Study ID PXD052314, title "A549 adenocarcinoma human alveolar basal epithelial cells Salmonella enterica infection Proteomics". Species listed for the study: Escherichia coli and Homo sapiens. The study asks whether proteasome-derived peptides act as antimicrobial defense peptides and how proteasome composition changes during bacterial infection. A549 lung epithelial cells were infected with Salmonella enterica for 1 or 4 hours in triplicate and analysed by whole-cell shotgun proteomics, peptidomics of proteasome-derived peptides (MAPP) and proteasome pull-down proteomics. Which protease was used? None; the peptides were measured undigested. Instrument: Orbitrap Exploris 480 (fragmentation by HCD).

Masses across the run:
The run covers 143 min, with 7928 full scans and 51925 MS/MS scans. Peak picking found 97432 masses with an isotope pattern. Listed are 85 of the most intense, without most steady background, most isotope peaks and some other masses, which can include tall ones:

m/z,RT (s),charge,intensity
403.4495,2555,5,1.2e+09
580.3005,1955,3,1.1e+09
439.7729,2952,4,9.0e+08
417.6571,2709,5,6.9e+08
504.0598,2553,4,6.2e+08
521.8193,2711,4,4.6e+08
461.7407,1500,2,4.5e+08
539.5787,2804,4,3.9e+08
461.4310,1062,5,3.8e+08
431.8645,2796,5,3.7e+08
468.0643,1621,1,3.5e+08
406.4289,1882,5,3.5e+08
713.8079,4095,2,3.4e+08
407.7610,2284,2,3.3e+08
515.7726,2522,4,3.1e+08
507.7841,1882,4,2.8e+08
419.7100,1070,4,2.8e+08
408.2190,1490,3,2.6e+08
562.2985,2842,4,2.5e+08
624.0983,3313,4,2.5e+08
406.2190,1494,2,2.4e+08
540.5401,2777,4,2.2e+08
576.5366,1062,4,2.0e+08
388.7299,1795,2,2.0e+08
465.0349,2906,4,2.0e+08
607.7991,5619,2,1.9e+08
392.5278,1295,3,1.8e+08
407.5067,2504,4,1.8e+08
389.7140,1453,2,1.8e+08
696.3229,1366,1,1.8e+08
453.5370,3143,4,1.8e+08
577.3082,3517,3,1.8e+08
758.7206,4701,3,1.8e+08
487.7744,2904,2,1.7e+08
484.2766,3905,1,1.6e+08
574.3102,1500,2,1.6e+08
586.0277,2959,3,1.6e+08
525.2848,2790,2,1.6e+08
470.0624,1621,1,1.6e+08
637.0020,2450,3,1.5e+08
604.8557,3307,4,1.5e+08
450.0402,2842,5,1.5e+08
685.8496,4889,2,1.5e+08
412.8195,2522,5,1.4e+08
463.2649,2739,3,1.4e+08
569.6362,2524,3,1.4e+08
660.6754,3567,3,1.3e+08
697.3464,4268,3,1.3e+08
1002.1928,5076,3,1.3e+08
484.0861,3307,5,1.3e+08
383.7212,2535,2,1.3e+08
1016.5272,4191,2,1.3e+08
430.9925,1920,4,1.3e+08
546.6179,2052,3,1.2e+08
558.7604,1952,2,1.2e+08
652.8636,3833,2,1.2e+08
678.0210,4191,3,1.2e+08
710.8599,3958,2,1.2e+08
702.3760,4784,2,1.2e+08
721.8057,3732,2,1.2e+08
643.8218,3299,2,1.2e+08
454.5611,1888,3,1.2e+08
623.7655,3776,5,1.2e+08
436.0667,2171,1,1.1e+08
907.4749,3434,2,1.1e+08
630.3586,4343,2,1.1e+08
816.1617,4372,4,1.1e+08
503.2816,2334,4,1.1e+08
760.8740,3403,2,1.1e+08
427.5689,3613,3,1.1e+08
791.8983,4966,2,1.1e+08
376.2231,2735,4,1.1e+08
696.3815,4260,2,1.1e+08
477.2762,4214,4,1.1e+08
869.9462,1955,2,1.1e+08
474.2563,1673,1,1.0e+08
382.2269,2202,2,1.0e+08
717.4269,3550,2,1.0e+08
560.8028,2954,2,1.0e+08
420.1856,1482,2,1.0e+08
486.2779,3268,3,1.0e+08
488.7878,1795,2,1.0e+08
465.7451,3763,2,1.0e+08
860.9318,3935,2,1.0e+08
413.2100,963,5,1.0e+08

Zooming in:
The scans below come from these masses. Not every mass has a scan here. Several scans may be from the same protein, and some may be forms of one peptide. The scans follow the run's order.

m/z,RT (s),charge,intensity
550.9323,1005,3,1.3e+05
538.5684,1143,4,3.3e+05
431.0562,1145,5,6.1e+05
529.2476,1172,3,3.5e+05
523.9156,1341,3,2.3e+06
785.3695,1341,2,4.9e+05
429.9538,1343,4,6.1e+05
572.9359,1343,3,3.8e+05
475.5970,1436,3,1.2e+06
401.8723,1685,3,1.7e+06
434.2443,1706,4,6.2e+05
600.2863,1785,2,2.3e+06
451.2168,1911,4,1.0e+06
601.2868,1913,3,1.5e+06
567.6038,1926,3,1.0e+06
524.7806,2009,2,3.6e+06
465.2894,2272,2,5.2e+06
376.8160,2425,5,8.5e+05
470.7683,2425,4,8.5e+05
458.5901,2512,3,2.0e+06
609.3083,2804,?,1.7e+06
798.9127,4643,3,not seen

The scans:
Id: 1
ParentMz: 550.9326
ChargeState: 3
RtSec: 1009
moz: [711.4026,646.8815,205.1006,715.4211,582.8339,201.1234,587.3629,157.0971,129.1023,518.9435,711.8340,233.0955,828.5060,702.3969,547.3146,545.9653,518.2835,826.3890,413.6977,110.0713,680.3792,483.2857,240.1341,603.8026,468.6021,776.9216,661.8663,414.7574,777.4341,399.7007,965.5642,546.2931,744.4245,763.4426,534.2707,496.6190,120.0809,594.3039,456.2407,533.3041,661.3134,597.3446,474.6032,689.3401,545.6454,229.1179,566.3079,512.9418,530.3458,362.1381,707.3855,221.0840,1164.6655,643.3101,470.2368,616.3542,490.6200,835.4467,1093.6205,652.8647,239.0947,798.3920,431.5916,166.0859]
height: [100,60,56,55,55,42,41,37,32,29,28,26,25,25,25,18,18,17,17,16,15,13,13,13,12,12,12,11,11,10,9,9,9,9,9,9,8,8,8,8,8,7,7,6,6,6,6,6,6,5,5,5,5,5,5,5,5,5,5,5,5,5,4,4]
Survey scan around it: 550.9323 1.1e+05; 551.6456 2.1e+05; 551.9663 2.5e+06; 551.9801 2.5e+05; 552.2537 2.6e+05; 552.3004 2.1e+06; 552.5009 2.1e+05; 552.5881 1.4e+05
Plausible peptides:
  DITDGNSEHLKREH: 60%
  none of these: 40%
Source protein: Vesicular integral-membrane protein VIP36 (LMAN2, Q12907), if the peptide is right
Ion assignments: 110.0713: immonium H, 201.1234: a2, 229.1179: b2, 603.8026: y10++, 661.3134: y11++, 711.8340: y12++

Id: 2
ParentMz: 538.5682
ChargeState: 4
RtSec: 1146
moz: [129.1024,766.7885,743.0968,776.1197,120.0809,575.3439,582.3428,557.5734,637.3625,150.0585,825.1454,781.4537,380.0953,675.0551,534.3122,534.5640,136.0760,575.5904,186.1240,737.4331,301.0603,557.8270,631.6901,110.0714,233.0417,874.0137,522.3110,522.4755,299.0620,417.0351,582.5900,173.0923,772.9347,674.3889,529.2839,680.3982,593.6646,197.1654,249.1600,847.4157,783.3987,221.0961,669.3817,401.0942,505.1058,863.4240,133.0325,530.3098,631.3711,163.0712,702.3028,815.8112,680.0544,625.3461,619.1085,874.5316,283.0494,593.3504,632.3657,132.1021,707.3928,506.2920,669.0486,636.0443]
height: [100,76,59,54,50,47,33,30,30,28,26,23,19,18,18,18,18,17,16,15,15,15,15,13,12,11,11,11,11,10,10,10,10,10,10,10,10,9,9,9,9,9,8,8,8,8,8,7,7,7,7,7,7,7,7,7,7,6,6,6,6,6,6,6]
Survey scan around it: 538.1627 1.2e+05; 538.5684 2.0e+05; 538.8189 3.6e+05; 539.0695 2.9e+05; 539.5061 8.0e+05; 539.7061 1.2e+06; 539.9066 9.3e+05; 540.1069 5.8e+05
Plausible peptides:
  KLYGKPIRVNKASAHNKNL: 99%
Source protein: Splicing factor 3B subunit 4 (SF3B4, Q15427)
Ion assignments: 110.0714: immonium H, 132.1021: y1, 136.0760: immonium Y, 534.3122: prec-NH3++++, 534.5640: prec-NH3++++ isotope, 593.3504: b16+++, 625.3461: y5, 636.0443: b17+++, 637.3625: y17+++, 675.0551: y18+++, 772.9347: y14-NH3++, 781.4537: y14++, 783.3987: y7, 874.0137: y16++

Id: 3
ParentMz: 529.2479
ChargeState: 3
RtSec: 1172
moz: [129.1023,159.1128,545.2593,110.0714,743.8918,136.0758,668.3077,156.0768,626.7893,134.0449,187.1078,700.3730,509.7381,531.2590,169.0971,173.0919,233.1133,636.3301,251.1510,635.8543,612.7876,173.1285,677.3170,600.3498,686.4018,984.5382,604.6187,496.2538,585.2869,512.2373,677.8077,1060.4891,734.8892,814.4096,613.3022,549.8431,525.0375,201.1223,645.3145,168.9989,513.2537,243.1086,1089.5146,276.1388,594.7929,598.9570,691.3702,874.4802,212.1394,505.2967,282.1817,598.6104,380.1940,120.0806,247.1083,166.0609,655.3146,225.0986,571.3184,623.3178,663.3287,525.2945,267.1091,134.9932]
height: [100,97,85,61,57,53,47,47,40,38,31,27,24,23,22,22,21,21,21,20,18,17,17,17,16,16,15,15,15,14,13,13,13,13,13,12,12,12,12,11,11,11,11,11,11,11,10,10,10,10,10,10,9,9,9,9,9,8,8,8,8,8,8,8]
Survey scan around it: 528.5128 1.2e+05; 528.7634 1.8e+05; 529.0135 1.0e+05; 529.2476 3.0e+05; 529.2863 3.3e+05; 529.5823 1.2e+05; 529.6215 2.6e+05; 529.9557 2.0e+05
Plausible peptides:
  M(ox)KQDASRNAAYTVD: 90%
Source protein: Nucleoporin Nup37 (NUP37, Q8NFH4)
Ion assignments: 134.0449: y1, 136.0758: immonium Y, 212.1394: b2-CH4SO, 233.1133: y2, 276.1388: b2, 509.7381: b9++, 545.2593: b10++, 626.7893: b11++, 668.3077: b12-H2O++, 677.3170: b12++, 1089.5146: b10

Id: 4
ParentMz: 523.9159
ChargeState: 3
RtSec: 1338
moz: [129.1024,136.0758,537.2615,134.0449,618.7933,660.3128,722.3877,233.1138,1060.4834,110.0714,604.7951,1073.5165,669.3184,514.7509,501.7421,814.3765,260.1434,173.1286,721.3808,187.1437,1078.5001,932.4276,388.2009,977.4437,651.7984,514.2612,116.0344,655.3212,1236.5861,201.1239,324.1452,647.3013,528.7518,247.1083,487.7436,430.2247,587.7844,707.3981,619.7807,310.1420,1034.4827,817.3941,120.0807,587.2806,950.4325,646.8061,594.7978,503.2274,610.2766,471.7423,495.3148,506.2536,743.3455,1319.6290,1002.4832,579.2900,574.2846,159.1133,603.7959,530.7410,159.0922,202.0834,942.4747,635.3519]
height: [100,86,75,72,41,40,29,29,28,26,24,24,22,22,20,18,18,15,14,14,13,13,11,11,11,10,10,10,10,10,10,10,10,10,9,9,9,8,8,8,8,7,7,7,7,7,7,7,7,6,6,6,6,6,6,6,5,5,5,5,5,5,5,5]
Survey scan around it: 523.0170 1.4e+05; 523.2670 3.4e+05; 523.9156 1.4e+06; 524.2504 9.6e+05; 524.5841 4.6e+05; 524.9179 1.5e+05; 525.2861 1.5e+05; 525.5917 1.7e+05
Compared with scan 3, the neutral mass is about 16.00 Da lighter. The peaks in common include scan 3's y1 and y2. Moved by the same mass, divided by the ion's charge: scan 3's b2 to 260.1434, b9++ to 501.7421, b10 to 1073.5165, b10++ to 537.2615, b11++ to 618.7933.
Plausible peptides:
  MKQDASRNAAYTVD: 98%
Source protein: Nucleoporin Nup37 (NUP37, Q8NFH4)
Ion assignments: 116.0344: y1-H2O, 134.0449: y1, 136.0758: immonium Y, 173.1286: internal TV-CO, 201.1239: internal TV, 233.1138: y2, 260.1434: b2, 388.2009: b3, 501.7421: b9++, 503.2274: b4, 528.7518: b10-NH3++, 537.2615: b10++, 610.2766: b11-NH3++, 618.7933: b11++, 646.8061: y12-H2O++, 660.3128: b12-H2O++, 669.3184: b12++, 817.3941: b7, 1002.4832: b9, 1073.5165: b10, 1236.5861: b11, 1319.6290: b12-H2O

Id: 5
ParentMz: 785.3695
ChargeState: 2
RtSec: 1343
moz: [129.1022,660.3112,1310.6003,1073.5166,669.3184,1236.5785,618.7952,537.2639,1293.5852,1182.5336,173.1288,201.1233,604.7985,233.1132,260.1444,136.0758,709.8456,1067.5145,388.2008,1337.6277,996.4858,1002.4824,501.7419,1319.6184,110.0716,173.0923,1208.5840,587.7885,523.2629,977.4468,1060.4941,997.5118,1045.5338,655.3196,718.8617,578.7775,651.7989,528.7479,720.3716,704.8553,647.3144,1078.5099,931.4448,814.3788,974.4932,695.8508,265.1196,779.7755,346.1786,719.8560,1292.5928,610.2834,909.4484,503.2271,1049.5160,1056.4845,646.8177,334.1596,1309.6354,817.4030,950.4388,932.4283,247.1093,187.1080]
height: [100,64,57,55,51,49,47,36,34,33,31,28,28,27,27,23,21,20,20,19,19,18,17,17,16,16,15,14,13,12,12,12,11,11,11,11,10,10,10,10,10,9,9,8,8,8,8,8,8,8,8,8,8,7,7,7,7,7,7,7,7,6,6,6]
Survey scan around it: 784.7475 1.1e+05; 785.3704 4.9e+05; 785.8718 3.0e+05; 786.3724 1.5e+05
Same neutral mass as scan 4, in a different charge state and at about the same time. Recurring here: that scan's b9, b9++, b10, b10++, b11, b11++, b12++ and y2.
Plausible peptides:
  MKQDASRNAAYTVD: 99%
Source protein: Nucleoporin Nup37 (NUP37, Q8NFH4)
Ion assignments: 136.0758: immonium Y, 173.1288: internal TV-CO, 201.1233: internal TV, 233.1132: y2, 247.1093: internal YT-H2O, 260.1444: b2, 265.1196: internal YT, 334.1596: y3, 388.2008: b3, 501.7419: b9++, 503.2271: b4, 528.7479: b10-NH3++, 537.2639: b10++, 610.2834: b11-NH3++, 618.7952: b11++, 660.3112: b12-H2O++, 669.3184: b12++, 709.8456: b13-H2O++, 718.8617: b13++, 719.8560: y13++, 817.4030: b7, 909.4484: y8, 931.4448: b8, 996.4858: y9, 1002.4824: b9, 1049.5160: y10-H2O, 1056.4845: b10-NH3, 1067.5145: y10, 1073.5166: b10, 1182.5336: y11, 1208.5840: a11, 1236.5785: b11, 1292.5928: y12-H2O, 1293.5852: y12-NH3, 1309.6354: a12, 1310.6003: y12, 1319.6184: b12-H2O, 1337.6277: b12

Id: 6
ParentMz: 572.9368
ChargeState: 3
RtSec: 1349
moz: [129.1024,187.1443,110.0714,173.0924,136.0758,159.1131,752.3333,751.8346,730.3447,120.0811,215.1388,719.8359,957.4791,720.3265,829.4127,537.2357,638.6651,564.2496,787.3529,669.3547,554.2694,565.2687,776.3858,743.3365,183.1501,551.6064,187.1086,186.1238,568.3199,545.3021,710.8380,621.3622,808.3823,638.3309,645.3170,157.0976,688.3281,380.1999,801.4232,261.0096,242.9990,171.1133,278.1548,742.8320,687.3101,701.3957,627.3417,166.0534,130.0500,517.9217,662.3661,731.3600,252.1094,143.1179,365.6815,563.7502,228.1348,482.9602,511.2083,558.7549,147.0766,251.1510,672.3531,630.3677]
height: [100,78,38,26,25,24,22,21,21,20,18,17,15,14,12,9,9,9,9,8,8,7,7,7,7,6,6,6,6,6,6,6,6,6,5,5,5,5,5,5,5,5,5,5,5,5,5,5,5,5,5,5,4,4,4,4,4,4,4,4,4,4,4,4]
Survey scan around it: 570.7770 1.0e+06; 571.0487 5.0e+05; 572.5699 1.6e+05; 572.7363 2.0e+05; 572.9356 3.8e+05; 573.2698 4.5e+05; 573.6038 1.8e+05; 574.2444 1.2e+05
Plausible peptides:
  TLEERKEDQYM(ox)KM: 85%
  TLEERKEDQYMKM(ox): 5%
Localization is not certain.
Source protein: Biliverdin reductase A (BLVRA, P53004)
Ion assignments, taking the likeliest candidate: 136.0758: immonium Y, 187.1443: a2, 215.1388: b2, 278.1548: y2, 551.6064: prec-CH4SO+++, 565.2687: b9++, 687.3101: y10++, 719.8359: y11-CH4SO++, 720.3265: b11++, 742.8320: y11-H2O++, 743.3365: y11-H2O++ isotope, 751.8346: y11++, 752.3333: y11++ isotope, 808.3823: y12++

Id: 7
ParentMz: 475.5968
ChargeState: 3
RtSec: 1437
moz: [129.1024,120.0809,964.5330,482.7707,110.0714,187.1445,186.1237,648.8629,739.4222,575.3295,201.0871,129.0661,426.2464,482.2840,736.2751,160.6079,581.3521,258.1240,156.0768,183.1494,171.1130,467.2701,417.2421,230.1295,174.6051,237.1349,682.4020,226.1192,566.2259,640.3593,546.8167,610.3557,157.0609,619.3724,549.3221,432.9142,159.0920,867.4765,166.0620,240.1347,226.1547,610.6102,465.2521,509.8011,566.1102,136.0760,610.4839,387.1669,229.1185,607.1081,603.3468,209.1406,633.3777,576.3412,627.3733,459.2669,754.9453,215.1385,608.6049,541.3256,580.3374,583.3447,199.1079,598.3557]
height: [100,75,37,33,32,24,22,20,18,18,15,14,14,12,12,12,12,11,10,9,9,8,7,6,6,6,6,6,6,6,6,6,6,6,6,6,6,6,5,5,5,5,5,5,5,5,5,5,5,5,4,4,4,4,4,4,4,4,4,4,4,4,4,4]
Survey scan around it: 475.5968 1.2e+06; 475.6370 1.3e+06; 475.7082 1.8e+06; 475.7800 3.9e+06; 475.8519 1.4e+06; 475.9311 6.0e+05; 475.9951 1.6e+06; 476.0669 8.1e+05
Plausible peptides:
  GAFGKPQGTVARVH: 99%
Source protein: Ribosomal protein uL16-like (RPL10L, Q96L21) (or a close relative)
Ion assignments: 110.0714: immonium H, 120.0809: immonium F, 129.0661: b2, 156.0768: y1, 171.1130: internal VA, 186.1237: internal GK, 226.1192: internal PQ, 226.1547: internal KP, 237.1349: y2-H2O, 258.1240: b3-H2O, 432.9142: y12+++, 482.2840: y4, 482.7707: y9++, 546.8167: y10++, 575.3295: y11++, 581.3521: y5, 648.8629: y12++, 682.4020: y6, 739.4222: y7, 867.4765: y8, 964.5330: y9

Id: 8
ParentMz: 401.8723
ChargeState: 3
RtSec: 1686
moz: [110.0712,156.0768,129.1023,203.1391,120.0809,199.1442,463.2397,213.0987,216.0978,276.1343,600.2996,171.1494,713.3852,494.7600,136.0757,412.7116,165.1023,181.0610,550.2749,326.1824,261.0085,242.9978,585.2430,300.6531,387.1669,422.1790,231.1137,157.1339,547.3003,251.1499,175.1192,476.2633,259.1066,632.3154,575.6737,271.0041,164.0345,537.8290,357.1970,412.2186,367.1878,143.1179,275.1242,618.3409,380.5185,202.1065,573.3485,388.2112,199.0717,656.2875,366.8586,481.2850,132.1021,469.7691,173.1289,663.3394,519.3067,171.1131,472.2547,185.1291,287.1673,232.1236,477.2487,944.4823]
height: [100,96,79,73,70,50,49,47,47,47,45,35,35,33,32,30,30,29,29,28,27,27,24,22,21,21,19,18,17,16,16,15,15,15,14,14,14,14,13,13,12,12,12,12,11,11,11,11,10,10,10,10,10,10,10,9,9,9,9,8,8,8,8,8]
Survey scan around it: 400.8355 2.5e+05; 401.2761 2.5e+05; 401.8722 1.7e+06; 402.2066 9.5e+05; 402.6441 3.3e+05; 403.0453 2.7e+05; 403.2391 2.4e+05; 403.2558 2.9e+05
Plausible peptides:
  SQFQIHHLGH: 99%
Source protein: Nucleoporin Nup37 (NUP37, Q8NFH4)
Ion assignments: 110.0712: immonium H, 120.0809: immonium F, 143.1179: internal LG-CO, 156.0768: y1, 171.1131: internal LG, 199.0717: b2-NH3, 213.0987: y2, 216.0978: b2, 232.1236: y4++, 251.1499: internal IH, 275.1242: internal HH, 276.1343: internal QF, 300.6531: y5++, 326.1824: y3, 357.1970: y6++, 388.2112: internal IHH, 412.7116: y7-NH3++, 463.2397: y4, 494.7600: y8++, 550.2749: y9-NH3++, 600.2996: y5, 713.3852: y6

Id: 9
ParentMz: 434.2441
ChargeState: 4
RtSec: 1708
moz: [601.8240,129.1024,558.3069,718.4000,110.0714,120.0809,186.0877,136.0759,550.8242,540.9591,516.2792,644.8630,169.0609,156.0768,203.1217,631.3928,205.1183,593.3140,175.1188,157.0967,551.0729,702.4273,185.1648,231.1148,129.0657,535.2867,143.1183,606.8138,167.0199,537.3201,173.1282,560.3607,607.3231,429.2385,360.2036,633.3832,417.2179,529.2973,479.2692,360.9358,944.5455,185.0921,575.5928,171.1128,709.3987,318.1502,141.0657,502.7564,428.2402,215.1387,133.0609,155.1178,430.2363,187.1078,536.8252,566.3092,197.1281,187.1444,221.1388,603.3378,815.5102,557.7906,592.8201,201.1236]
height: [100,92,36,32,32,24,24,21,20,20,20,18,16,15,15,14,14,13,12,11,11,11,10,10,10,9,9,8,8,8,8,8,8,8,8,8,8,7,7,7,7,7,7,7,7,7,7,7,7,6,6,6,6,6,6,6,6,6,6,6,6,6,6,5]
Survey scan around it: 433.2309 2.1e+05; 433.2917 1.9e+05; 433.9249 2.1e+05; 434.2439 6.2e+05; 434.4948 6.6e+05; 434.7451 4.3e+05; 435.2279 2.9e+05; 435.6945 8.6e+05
Plausible peptides:
  LGQFSEKELAAEKKR: 99%
Source protein: Biliverdin reductase A (BLVRA, P53004)
Ion assignments: 120.0809: immonium F, 143.1183: a2, 171.1128: b2, 175.1188: y1, 479.2692: y12+++, 536.8252: y9++, 540.9591: y14+++, 560.3607: y4, 631.3928: y5, 644.8630: y11++, 702.4273: y6, 709.3987: y12-H2O++, 718.4000: y12++, 815.5102: y7, 944.5455: y8

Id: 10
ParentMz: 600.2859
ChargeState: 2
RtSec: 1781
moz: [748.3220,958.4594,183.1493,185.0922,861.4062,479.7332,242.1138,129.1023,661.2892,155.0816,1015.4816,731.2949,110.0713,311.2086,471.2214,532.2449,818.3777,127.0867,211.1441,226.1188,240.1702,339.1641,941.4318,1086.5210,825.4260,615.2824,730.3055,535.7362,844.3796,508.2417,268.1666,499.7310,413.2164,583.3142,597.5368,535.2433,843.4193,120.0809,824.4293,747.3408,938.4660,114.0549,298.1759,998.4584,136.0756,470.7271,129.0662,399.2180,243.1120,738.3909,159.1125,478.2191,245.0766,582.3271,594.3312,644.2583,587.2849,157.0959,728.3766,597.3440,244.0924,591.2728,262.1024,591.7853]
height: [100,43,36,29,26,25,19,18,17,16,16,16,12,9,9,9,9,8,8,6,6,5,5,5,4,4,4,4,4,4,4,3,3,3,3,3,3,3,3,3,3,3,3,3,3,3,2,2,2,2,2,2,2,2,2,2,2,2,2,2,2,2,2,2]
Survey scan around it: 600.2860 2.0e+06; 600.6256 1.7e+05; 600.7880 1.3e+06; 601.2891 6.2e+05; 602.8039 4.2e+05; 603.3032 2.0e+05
Plausible peptides:
  (ac)-AAGPISERNQD: 99%
Source protein: Splicing factor 3B subunit 4 (SF3B4, Q15427)
Ion assignments: 114.0549: b1, 127.0867: internal GP-CO, 129.0662: internal AG, 155.0816: internal GP, 157.0959: a2, 183.1493: internal PI-CO, 185.0922: b2, 211.1441: internal PI, 226.1188: internal AGP, 242.1138: b3, 244.0924: y2-H2O, 245.0766: y2-NH3, 262.1024: y2, 268.1666: internal GPI, 298.1759: internal PIS, 339.1641: b4, 470.7271: y8-H2O++, 471.2214: y8-NH3++, 479.7332: y8++, 499.7310: y9-NH3++, 508.2417: y9++, 532.2449: y4, 535.2433: y10-NH3++, 644.2583: y5-NH3, 661.2892: y5, 730.3055: y6-H2O, 731.2949: y6-NH3, 748.3220: y6, 824.4293: b8, 844.3796: y7-NH3, 861.4062: y7, 938.4660: b9, 941.4318: y8-NH3, 958.4594: y8, 998.4584: y9-NH3, 1015.4816: y9, 1086.5210: y10

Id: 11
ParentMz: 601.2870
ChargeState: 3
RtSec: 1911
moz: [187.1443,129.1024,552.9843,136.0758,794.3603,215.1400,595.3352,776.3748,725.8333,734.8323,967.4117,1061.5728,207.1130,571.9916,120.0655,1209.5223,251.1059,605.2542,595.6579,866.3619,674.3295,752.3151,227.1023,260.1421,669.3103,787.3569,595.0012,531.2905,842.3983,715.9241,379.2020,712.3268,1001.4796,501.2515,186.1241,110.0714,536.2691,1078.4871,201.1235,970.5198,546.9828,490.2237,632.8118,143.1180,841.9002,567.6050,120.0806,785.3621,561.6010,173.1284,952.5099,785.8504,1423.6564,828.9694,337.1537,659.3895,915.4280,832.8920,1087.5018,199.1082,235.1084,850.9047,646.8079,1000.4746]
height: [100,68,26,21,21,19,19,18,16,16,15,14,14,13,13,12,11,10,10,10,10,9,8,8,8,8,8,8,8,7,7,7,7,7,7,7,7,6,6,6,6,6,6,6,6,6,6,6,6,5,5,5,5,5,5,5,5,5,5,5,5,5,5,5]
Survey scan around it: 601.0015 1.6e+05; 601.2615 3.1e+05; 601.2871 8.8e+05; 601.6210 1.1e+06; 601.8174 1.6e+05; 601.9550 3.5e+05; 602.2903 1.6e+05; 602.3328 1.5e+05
Against scan 6, the neutral mass is about 85.05 Da heavier. The peaks in common include scan 6's b2. Moved by the same mass, divided by the ion's charge: scan 6's y11++ to 794.3603 (y12++ here), y12++ to 850.9047 (y13++ here).
Plausible peptides:
  TLEERKEDQYMKMT: 99%
Source protein: Biliverdin reductase A (BLVRA, P53004)
Ion assignments: 120.0655: y1, 136.0758: immonium Y, 187.1443: a2, 215.1400: b2, 251.1059: y2, 337.1537: y5++, 379.2020: y3, 501.2515: b8++, 567.6050: y13+++, 646.8079: b10++, 712.3268: b11++, 776.3748: b12++, 785.3621: y12-H2O++, 785.8504: y12-NH3++, 794.3603: y12++, 832.8920: b13-H2O++, 841.9002: b13++, 842.3983: y13-NH3++, 850.9047: y13++, 1001.4796: b8, 1423.6564: b11

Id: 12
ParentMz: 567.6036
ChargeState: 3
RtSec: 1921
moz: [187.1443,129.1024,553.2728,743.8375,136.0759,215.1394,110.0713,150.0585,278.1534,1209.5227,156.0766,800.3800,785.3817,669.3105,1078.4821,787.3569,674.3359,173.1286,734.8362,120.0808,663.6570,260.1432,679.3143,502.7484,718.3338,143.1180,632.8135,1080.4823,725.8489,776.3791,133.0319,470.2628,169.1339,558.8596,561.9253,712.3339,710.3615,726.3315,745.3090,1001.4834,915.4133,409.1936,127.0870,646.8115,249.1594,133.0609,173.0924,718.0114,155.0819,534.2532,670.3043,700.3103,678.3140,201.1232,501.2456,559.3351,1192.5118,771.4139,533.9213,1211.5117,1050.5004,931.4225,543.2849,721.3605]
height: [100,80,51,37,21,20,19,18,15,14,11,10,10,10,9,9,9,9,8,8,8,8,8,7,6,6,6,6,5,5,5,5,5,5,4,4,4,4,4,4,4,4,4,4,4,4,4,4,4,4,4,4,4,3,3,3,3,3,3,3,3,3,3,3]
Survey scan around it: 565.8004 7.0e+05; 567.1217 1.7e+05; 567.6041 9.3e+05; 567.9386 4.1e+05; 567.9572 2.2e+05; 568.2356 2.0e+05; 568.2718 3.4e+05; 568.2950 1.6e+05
Against scan 6, the neutral mass is about 16.00 Da lighter. Shared peaks include that scan's b2 and y2. Shifted by that mass, divided by the ion's charge: that scan's b11++ to 712.3339, y10++ to 679.3143, y11++ to 743.8375, y12++ to 800.3800.
Plausible peptides:
  TLEERKEDQYMKM: 99%
Source protein: Biliverdin reductase A (BLVRA, P53004)
Ion assignments: 136.0759: immonium Y, 150.0585: y1, 187.1443: a2, 215.1394: b2, 260.1432: y2-H2O, 278.1534: y2, 409.1936: y3, 501.2456: b8++, 533.9213: y12+++, 534.2532: y12+++ isotope, 543.2849: internal EERK, 561.9253: prec-NH3+++, 646.8115: b10++, 670.3043: y10-H2O++, 679.3143: y10++, 700.3103: y5, 712.3339: b11++, 734.8362: y11-H2O++, 743.8375: y11++, 776.3791: b12++, 800.3800: y12++, 1001.4834: b8

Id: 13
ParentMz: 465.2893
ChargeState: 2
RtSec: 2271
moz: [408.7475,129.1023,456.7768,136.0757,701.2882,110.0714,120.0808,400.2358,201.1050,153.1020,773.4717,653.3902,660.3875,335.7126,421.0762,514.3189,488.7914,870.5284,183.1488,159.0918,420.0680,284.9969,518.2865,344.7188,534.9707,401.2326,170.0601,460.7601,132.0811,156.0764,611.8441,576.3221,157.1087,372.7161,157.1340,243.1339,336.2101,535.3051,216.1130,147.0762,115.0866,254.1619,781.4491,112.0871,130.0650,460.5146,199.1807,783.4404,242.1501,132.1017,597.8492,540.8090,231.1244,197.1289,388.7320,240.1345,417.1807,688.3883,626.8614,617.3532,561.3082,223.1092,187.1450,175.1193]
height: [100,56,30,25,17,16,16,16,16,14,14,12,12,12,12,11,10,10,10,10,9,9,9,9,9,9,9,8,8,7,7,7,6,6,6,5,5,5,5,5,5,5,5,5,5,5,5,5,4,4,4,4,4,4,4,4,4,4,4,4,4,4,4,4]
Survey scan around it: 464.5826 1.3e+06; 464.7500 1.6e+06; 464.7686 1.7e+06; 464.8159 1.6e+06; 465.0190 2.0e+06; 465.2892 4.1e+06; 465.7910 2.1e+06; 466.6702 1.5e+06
Plausible peptides: not identified

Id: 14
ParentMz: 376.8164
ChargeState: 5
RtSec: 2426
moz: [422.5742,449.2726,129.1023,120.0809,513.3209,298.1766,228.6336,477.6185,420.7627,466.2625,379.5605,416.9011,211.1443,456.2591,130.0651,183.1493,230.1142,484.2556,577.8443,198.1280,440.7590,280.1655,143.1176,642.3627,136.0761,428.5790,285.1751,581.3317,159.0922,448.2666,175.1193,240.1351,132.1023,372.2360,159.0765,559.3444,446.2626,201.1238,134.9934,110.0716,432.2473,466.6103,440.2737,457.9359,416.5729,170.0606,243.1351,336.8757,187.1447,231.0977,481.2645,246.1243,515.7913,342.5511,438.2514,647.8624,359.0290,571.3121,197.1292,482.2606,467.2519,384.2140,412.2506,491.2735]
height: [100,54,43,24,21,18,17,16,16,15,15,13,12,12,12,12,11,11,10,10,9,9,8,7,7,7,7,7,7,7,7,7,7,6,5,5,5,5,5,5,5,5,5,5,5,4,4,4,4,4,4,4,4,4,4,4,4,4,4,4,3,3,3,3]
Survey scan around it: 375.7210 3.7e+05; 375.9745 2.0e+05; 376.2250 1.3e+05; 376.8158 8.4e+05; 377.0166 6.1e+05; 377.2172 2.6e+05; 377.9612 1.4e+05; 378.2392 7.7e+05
Plausible peptides:
  PLSWIEEKGPGLKRNR: 99%
Source protein: Biliverdin reductase A (BLVRA, P53004)
Ion assignments: 159.0922: immonium W, 175.1193: y1, 183.1493: a2, 211.1443: b2, 280.1655: b3-H2O, 298.1766: b3, 342.5511: y9+++, 372.2360: y6++, 412.2506: y7-NH3++, 420.7627: y7++, 428.5790: y11+++, 440.7590: y8-NH3++, 449.2726: y8++, 456.2591: a4, 484.2556: b4, 513.3209: y9++, 577.8443: y10++, 642.3627: y11++

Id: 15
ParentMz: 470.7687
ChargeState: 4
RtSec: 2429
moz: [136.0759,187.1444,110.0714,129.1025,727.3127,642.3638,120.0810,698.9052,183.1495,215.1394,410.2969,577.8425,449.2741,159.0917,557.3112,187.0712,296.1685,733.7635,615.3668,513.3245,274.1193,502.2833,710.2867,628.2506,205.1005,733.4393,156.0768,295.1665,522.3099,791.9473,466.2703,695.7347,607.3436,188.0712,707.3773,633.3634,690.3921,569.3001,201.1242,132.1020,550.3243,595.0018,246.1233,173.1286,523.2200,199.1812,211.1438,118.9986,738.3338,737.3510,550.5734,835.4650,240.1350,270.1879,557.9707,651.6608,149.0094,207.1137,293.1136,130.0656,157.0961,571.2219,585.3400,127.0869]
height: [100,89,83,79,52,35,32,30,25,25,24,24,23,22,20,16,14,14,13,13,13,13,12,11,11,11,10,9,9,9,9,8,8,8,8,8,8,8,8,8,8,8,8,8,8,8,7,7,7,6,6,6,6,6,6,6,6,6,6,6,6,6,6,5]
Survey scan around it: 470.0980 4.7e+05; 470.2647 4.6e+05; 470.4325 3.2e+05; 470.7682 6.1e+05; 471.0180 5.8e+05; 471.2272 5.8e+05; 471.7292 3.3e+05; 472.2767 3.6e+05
Same neutral mass as scan 14, in a different charge state and at about the same time. The peaks in common include that scan's b2, y8++, y9++, y10++ and y11++.
Plausible peptides:
  PLSWIEEKGPGLKRNR: 99%
Source protein: Biliverdin reductase A (BLVRA, P53004)
Ion assignments: 159.0917: immonium W, 183.1495: a2, 211.1438: b2, 449.2741: y8++, 466.2703: y12+++, 513.3245: y9++, 557.3112: y14+++, 569.3001: b10++, 577.8425: y10++, 595.0018: y15+++, 633.3634: y11-H2O++, 642.3638: y11++, 690.3921: y12-NH3++, 698.9052: y12++, 791.9473: y13++, 835.4650: y14++

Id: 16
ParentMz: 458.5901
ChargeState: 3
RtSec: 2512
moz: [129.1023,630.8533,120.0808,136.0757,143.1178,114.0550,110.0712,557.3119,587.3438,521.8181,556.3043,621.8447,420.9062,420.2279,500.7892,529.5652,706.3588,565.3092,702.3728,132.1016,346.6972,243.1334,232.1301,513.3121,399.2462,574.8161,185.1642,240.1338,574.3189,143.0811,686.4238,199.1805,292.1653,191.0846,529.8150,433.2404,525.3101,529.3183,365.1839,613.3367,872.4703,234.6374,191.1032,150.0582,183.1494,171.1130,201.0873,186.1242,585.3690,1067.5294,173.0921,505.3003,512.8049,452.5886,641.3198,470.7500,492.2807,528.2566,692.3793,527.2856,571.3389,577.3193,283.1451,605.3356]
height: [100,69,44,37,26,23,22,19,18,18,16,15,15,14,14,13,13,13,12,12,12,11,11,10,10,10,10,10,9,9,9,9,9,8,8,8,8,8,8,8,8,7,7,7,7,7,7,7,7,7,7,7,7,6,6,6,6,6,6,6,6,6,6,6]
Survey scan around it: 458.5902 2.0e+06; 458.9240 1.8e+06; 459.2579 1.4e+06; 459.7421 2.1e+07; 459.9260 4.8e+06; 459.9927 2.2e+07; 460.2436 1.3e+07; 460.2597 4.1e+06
Plausible peptides:
  (ac)-ASMQKRLQKEL: 99%
Source protein: Ubiquitin-conjugating enzyme E2 W (UBE2W, Q96B02)
Ion assignments: 114.0550: b1, 132.1016: y1, 173.0921: a2, 201.0873: b2, 243.1334: y2-H2O, 420.2279: b7-H2O++, 420.9062: y10+++, 452.5886: prec-H2O+++, 513.3121: y8-NH3++, 521.8181: y8++, 557.3119: b9++, 587.3438: y9++, 621.8447: b10++, 630.8533: y10++

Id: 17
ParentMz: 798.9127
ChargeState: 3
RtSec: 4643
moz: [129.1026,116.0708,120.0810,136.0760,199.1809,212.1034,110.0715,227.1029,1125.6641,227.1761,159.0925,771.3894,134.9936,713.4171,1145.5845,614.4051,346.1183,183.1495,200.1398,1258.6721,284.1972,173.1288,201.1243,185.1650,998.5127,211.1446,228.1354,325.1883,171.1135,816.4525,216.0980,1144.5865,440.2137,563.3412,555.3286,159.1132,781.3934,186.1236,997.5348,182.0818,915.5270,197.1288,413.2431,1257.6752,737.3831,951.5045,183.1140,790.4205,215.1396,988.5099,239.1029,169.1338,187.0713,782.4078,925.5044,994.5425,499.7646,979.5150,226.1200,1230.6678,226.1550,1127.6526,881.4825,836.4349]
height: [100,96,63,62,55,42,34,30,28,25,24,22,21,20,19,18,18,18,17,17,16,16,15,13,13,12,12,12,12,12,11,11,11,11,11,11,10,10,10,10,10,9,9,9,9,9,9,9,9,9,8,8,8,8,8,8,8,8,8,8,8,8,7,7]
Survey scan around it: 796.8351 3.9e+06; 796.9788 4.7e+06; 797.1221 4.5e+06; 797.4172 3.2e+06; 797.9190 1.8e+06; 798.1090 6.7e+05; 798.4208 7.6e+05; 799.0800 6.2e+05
Plausible peptides: unassigned

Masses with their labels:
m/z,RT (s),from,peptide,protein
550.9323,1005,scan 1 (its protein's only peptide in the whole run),DITDGNSEHLKREH (uncertain),"LMAN2, if the peptide is right (rests on one peptide)"
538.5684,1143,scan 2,KLYGKPIRVNKASAHNKNL,SF3B4
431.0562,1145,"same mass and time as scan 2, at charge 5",KLYGKPIRVNKASAHNKNL,SF3B4
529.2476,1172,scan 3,M(ox)KQDASRNAAYTVD,NUP37
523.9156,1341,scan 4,MKQDASRNAAYTVD,NUP37
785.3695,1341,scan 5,MKQDASRNAAYTVD,NUP37
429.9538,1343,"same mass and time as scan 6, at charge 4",TLEERKEDQYM(ox)KM (site uncertain),BLVRA
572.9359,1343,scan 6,TLEERKEDQYM(ox)KM (site uncertain),BLVRA
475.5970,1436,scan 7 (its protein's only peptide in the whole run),GAFGKPQGTVARVH,RPL10L (or a close relative) (rests on one peptide)
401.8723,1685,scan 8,SQFQIHHLGH,NUP37
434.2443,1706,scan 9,LGQFSEKELAAEKKR,BLVRA
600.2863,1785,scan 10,(ac)-AAGPISERNQD,SF3B4
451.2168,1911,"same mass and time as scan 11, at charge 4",TLEERKEDQYMKMT,BLVRA
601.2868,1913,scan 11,TLEERKEDQYMKMT,BLVRA
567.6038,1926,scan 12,TLEERKEDQYMKM,BLVRA
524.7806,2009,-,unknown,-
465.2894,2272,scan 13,unknown,-
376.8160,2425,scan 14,PLSWIEEKGPGLKRNR,BLVRA
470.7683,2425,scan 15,PLSWIEEKGPGLKRNR,BLVRA
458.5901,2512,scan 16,(ac)-ASMQKRLQKEL,UBE2W
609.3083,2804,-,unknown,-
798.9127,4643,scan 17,unknown,-

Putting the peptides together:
- Scans 2 and 10: 2 peptides of Splicing factor 3B subunit 4 (SF3B4, Q15427). These scans cover residues 2-12 and 78-96 of its 424 residues.
- Scans 3, 4, 5 and 8: 2 peptides of Nucleoporin Nup37 (NUP37, Q8NFH4). These scans cover residues 1-14 and 278-287 of its 326 residues.
- Scans 6, 9, 11, 12, 14 and 15: 4 peptides of Biliverdin reductase A (BLVRA, P53004). These scans cover residues 189-202, 212-227 and 263-277 of its 296 residues.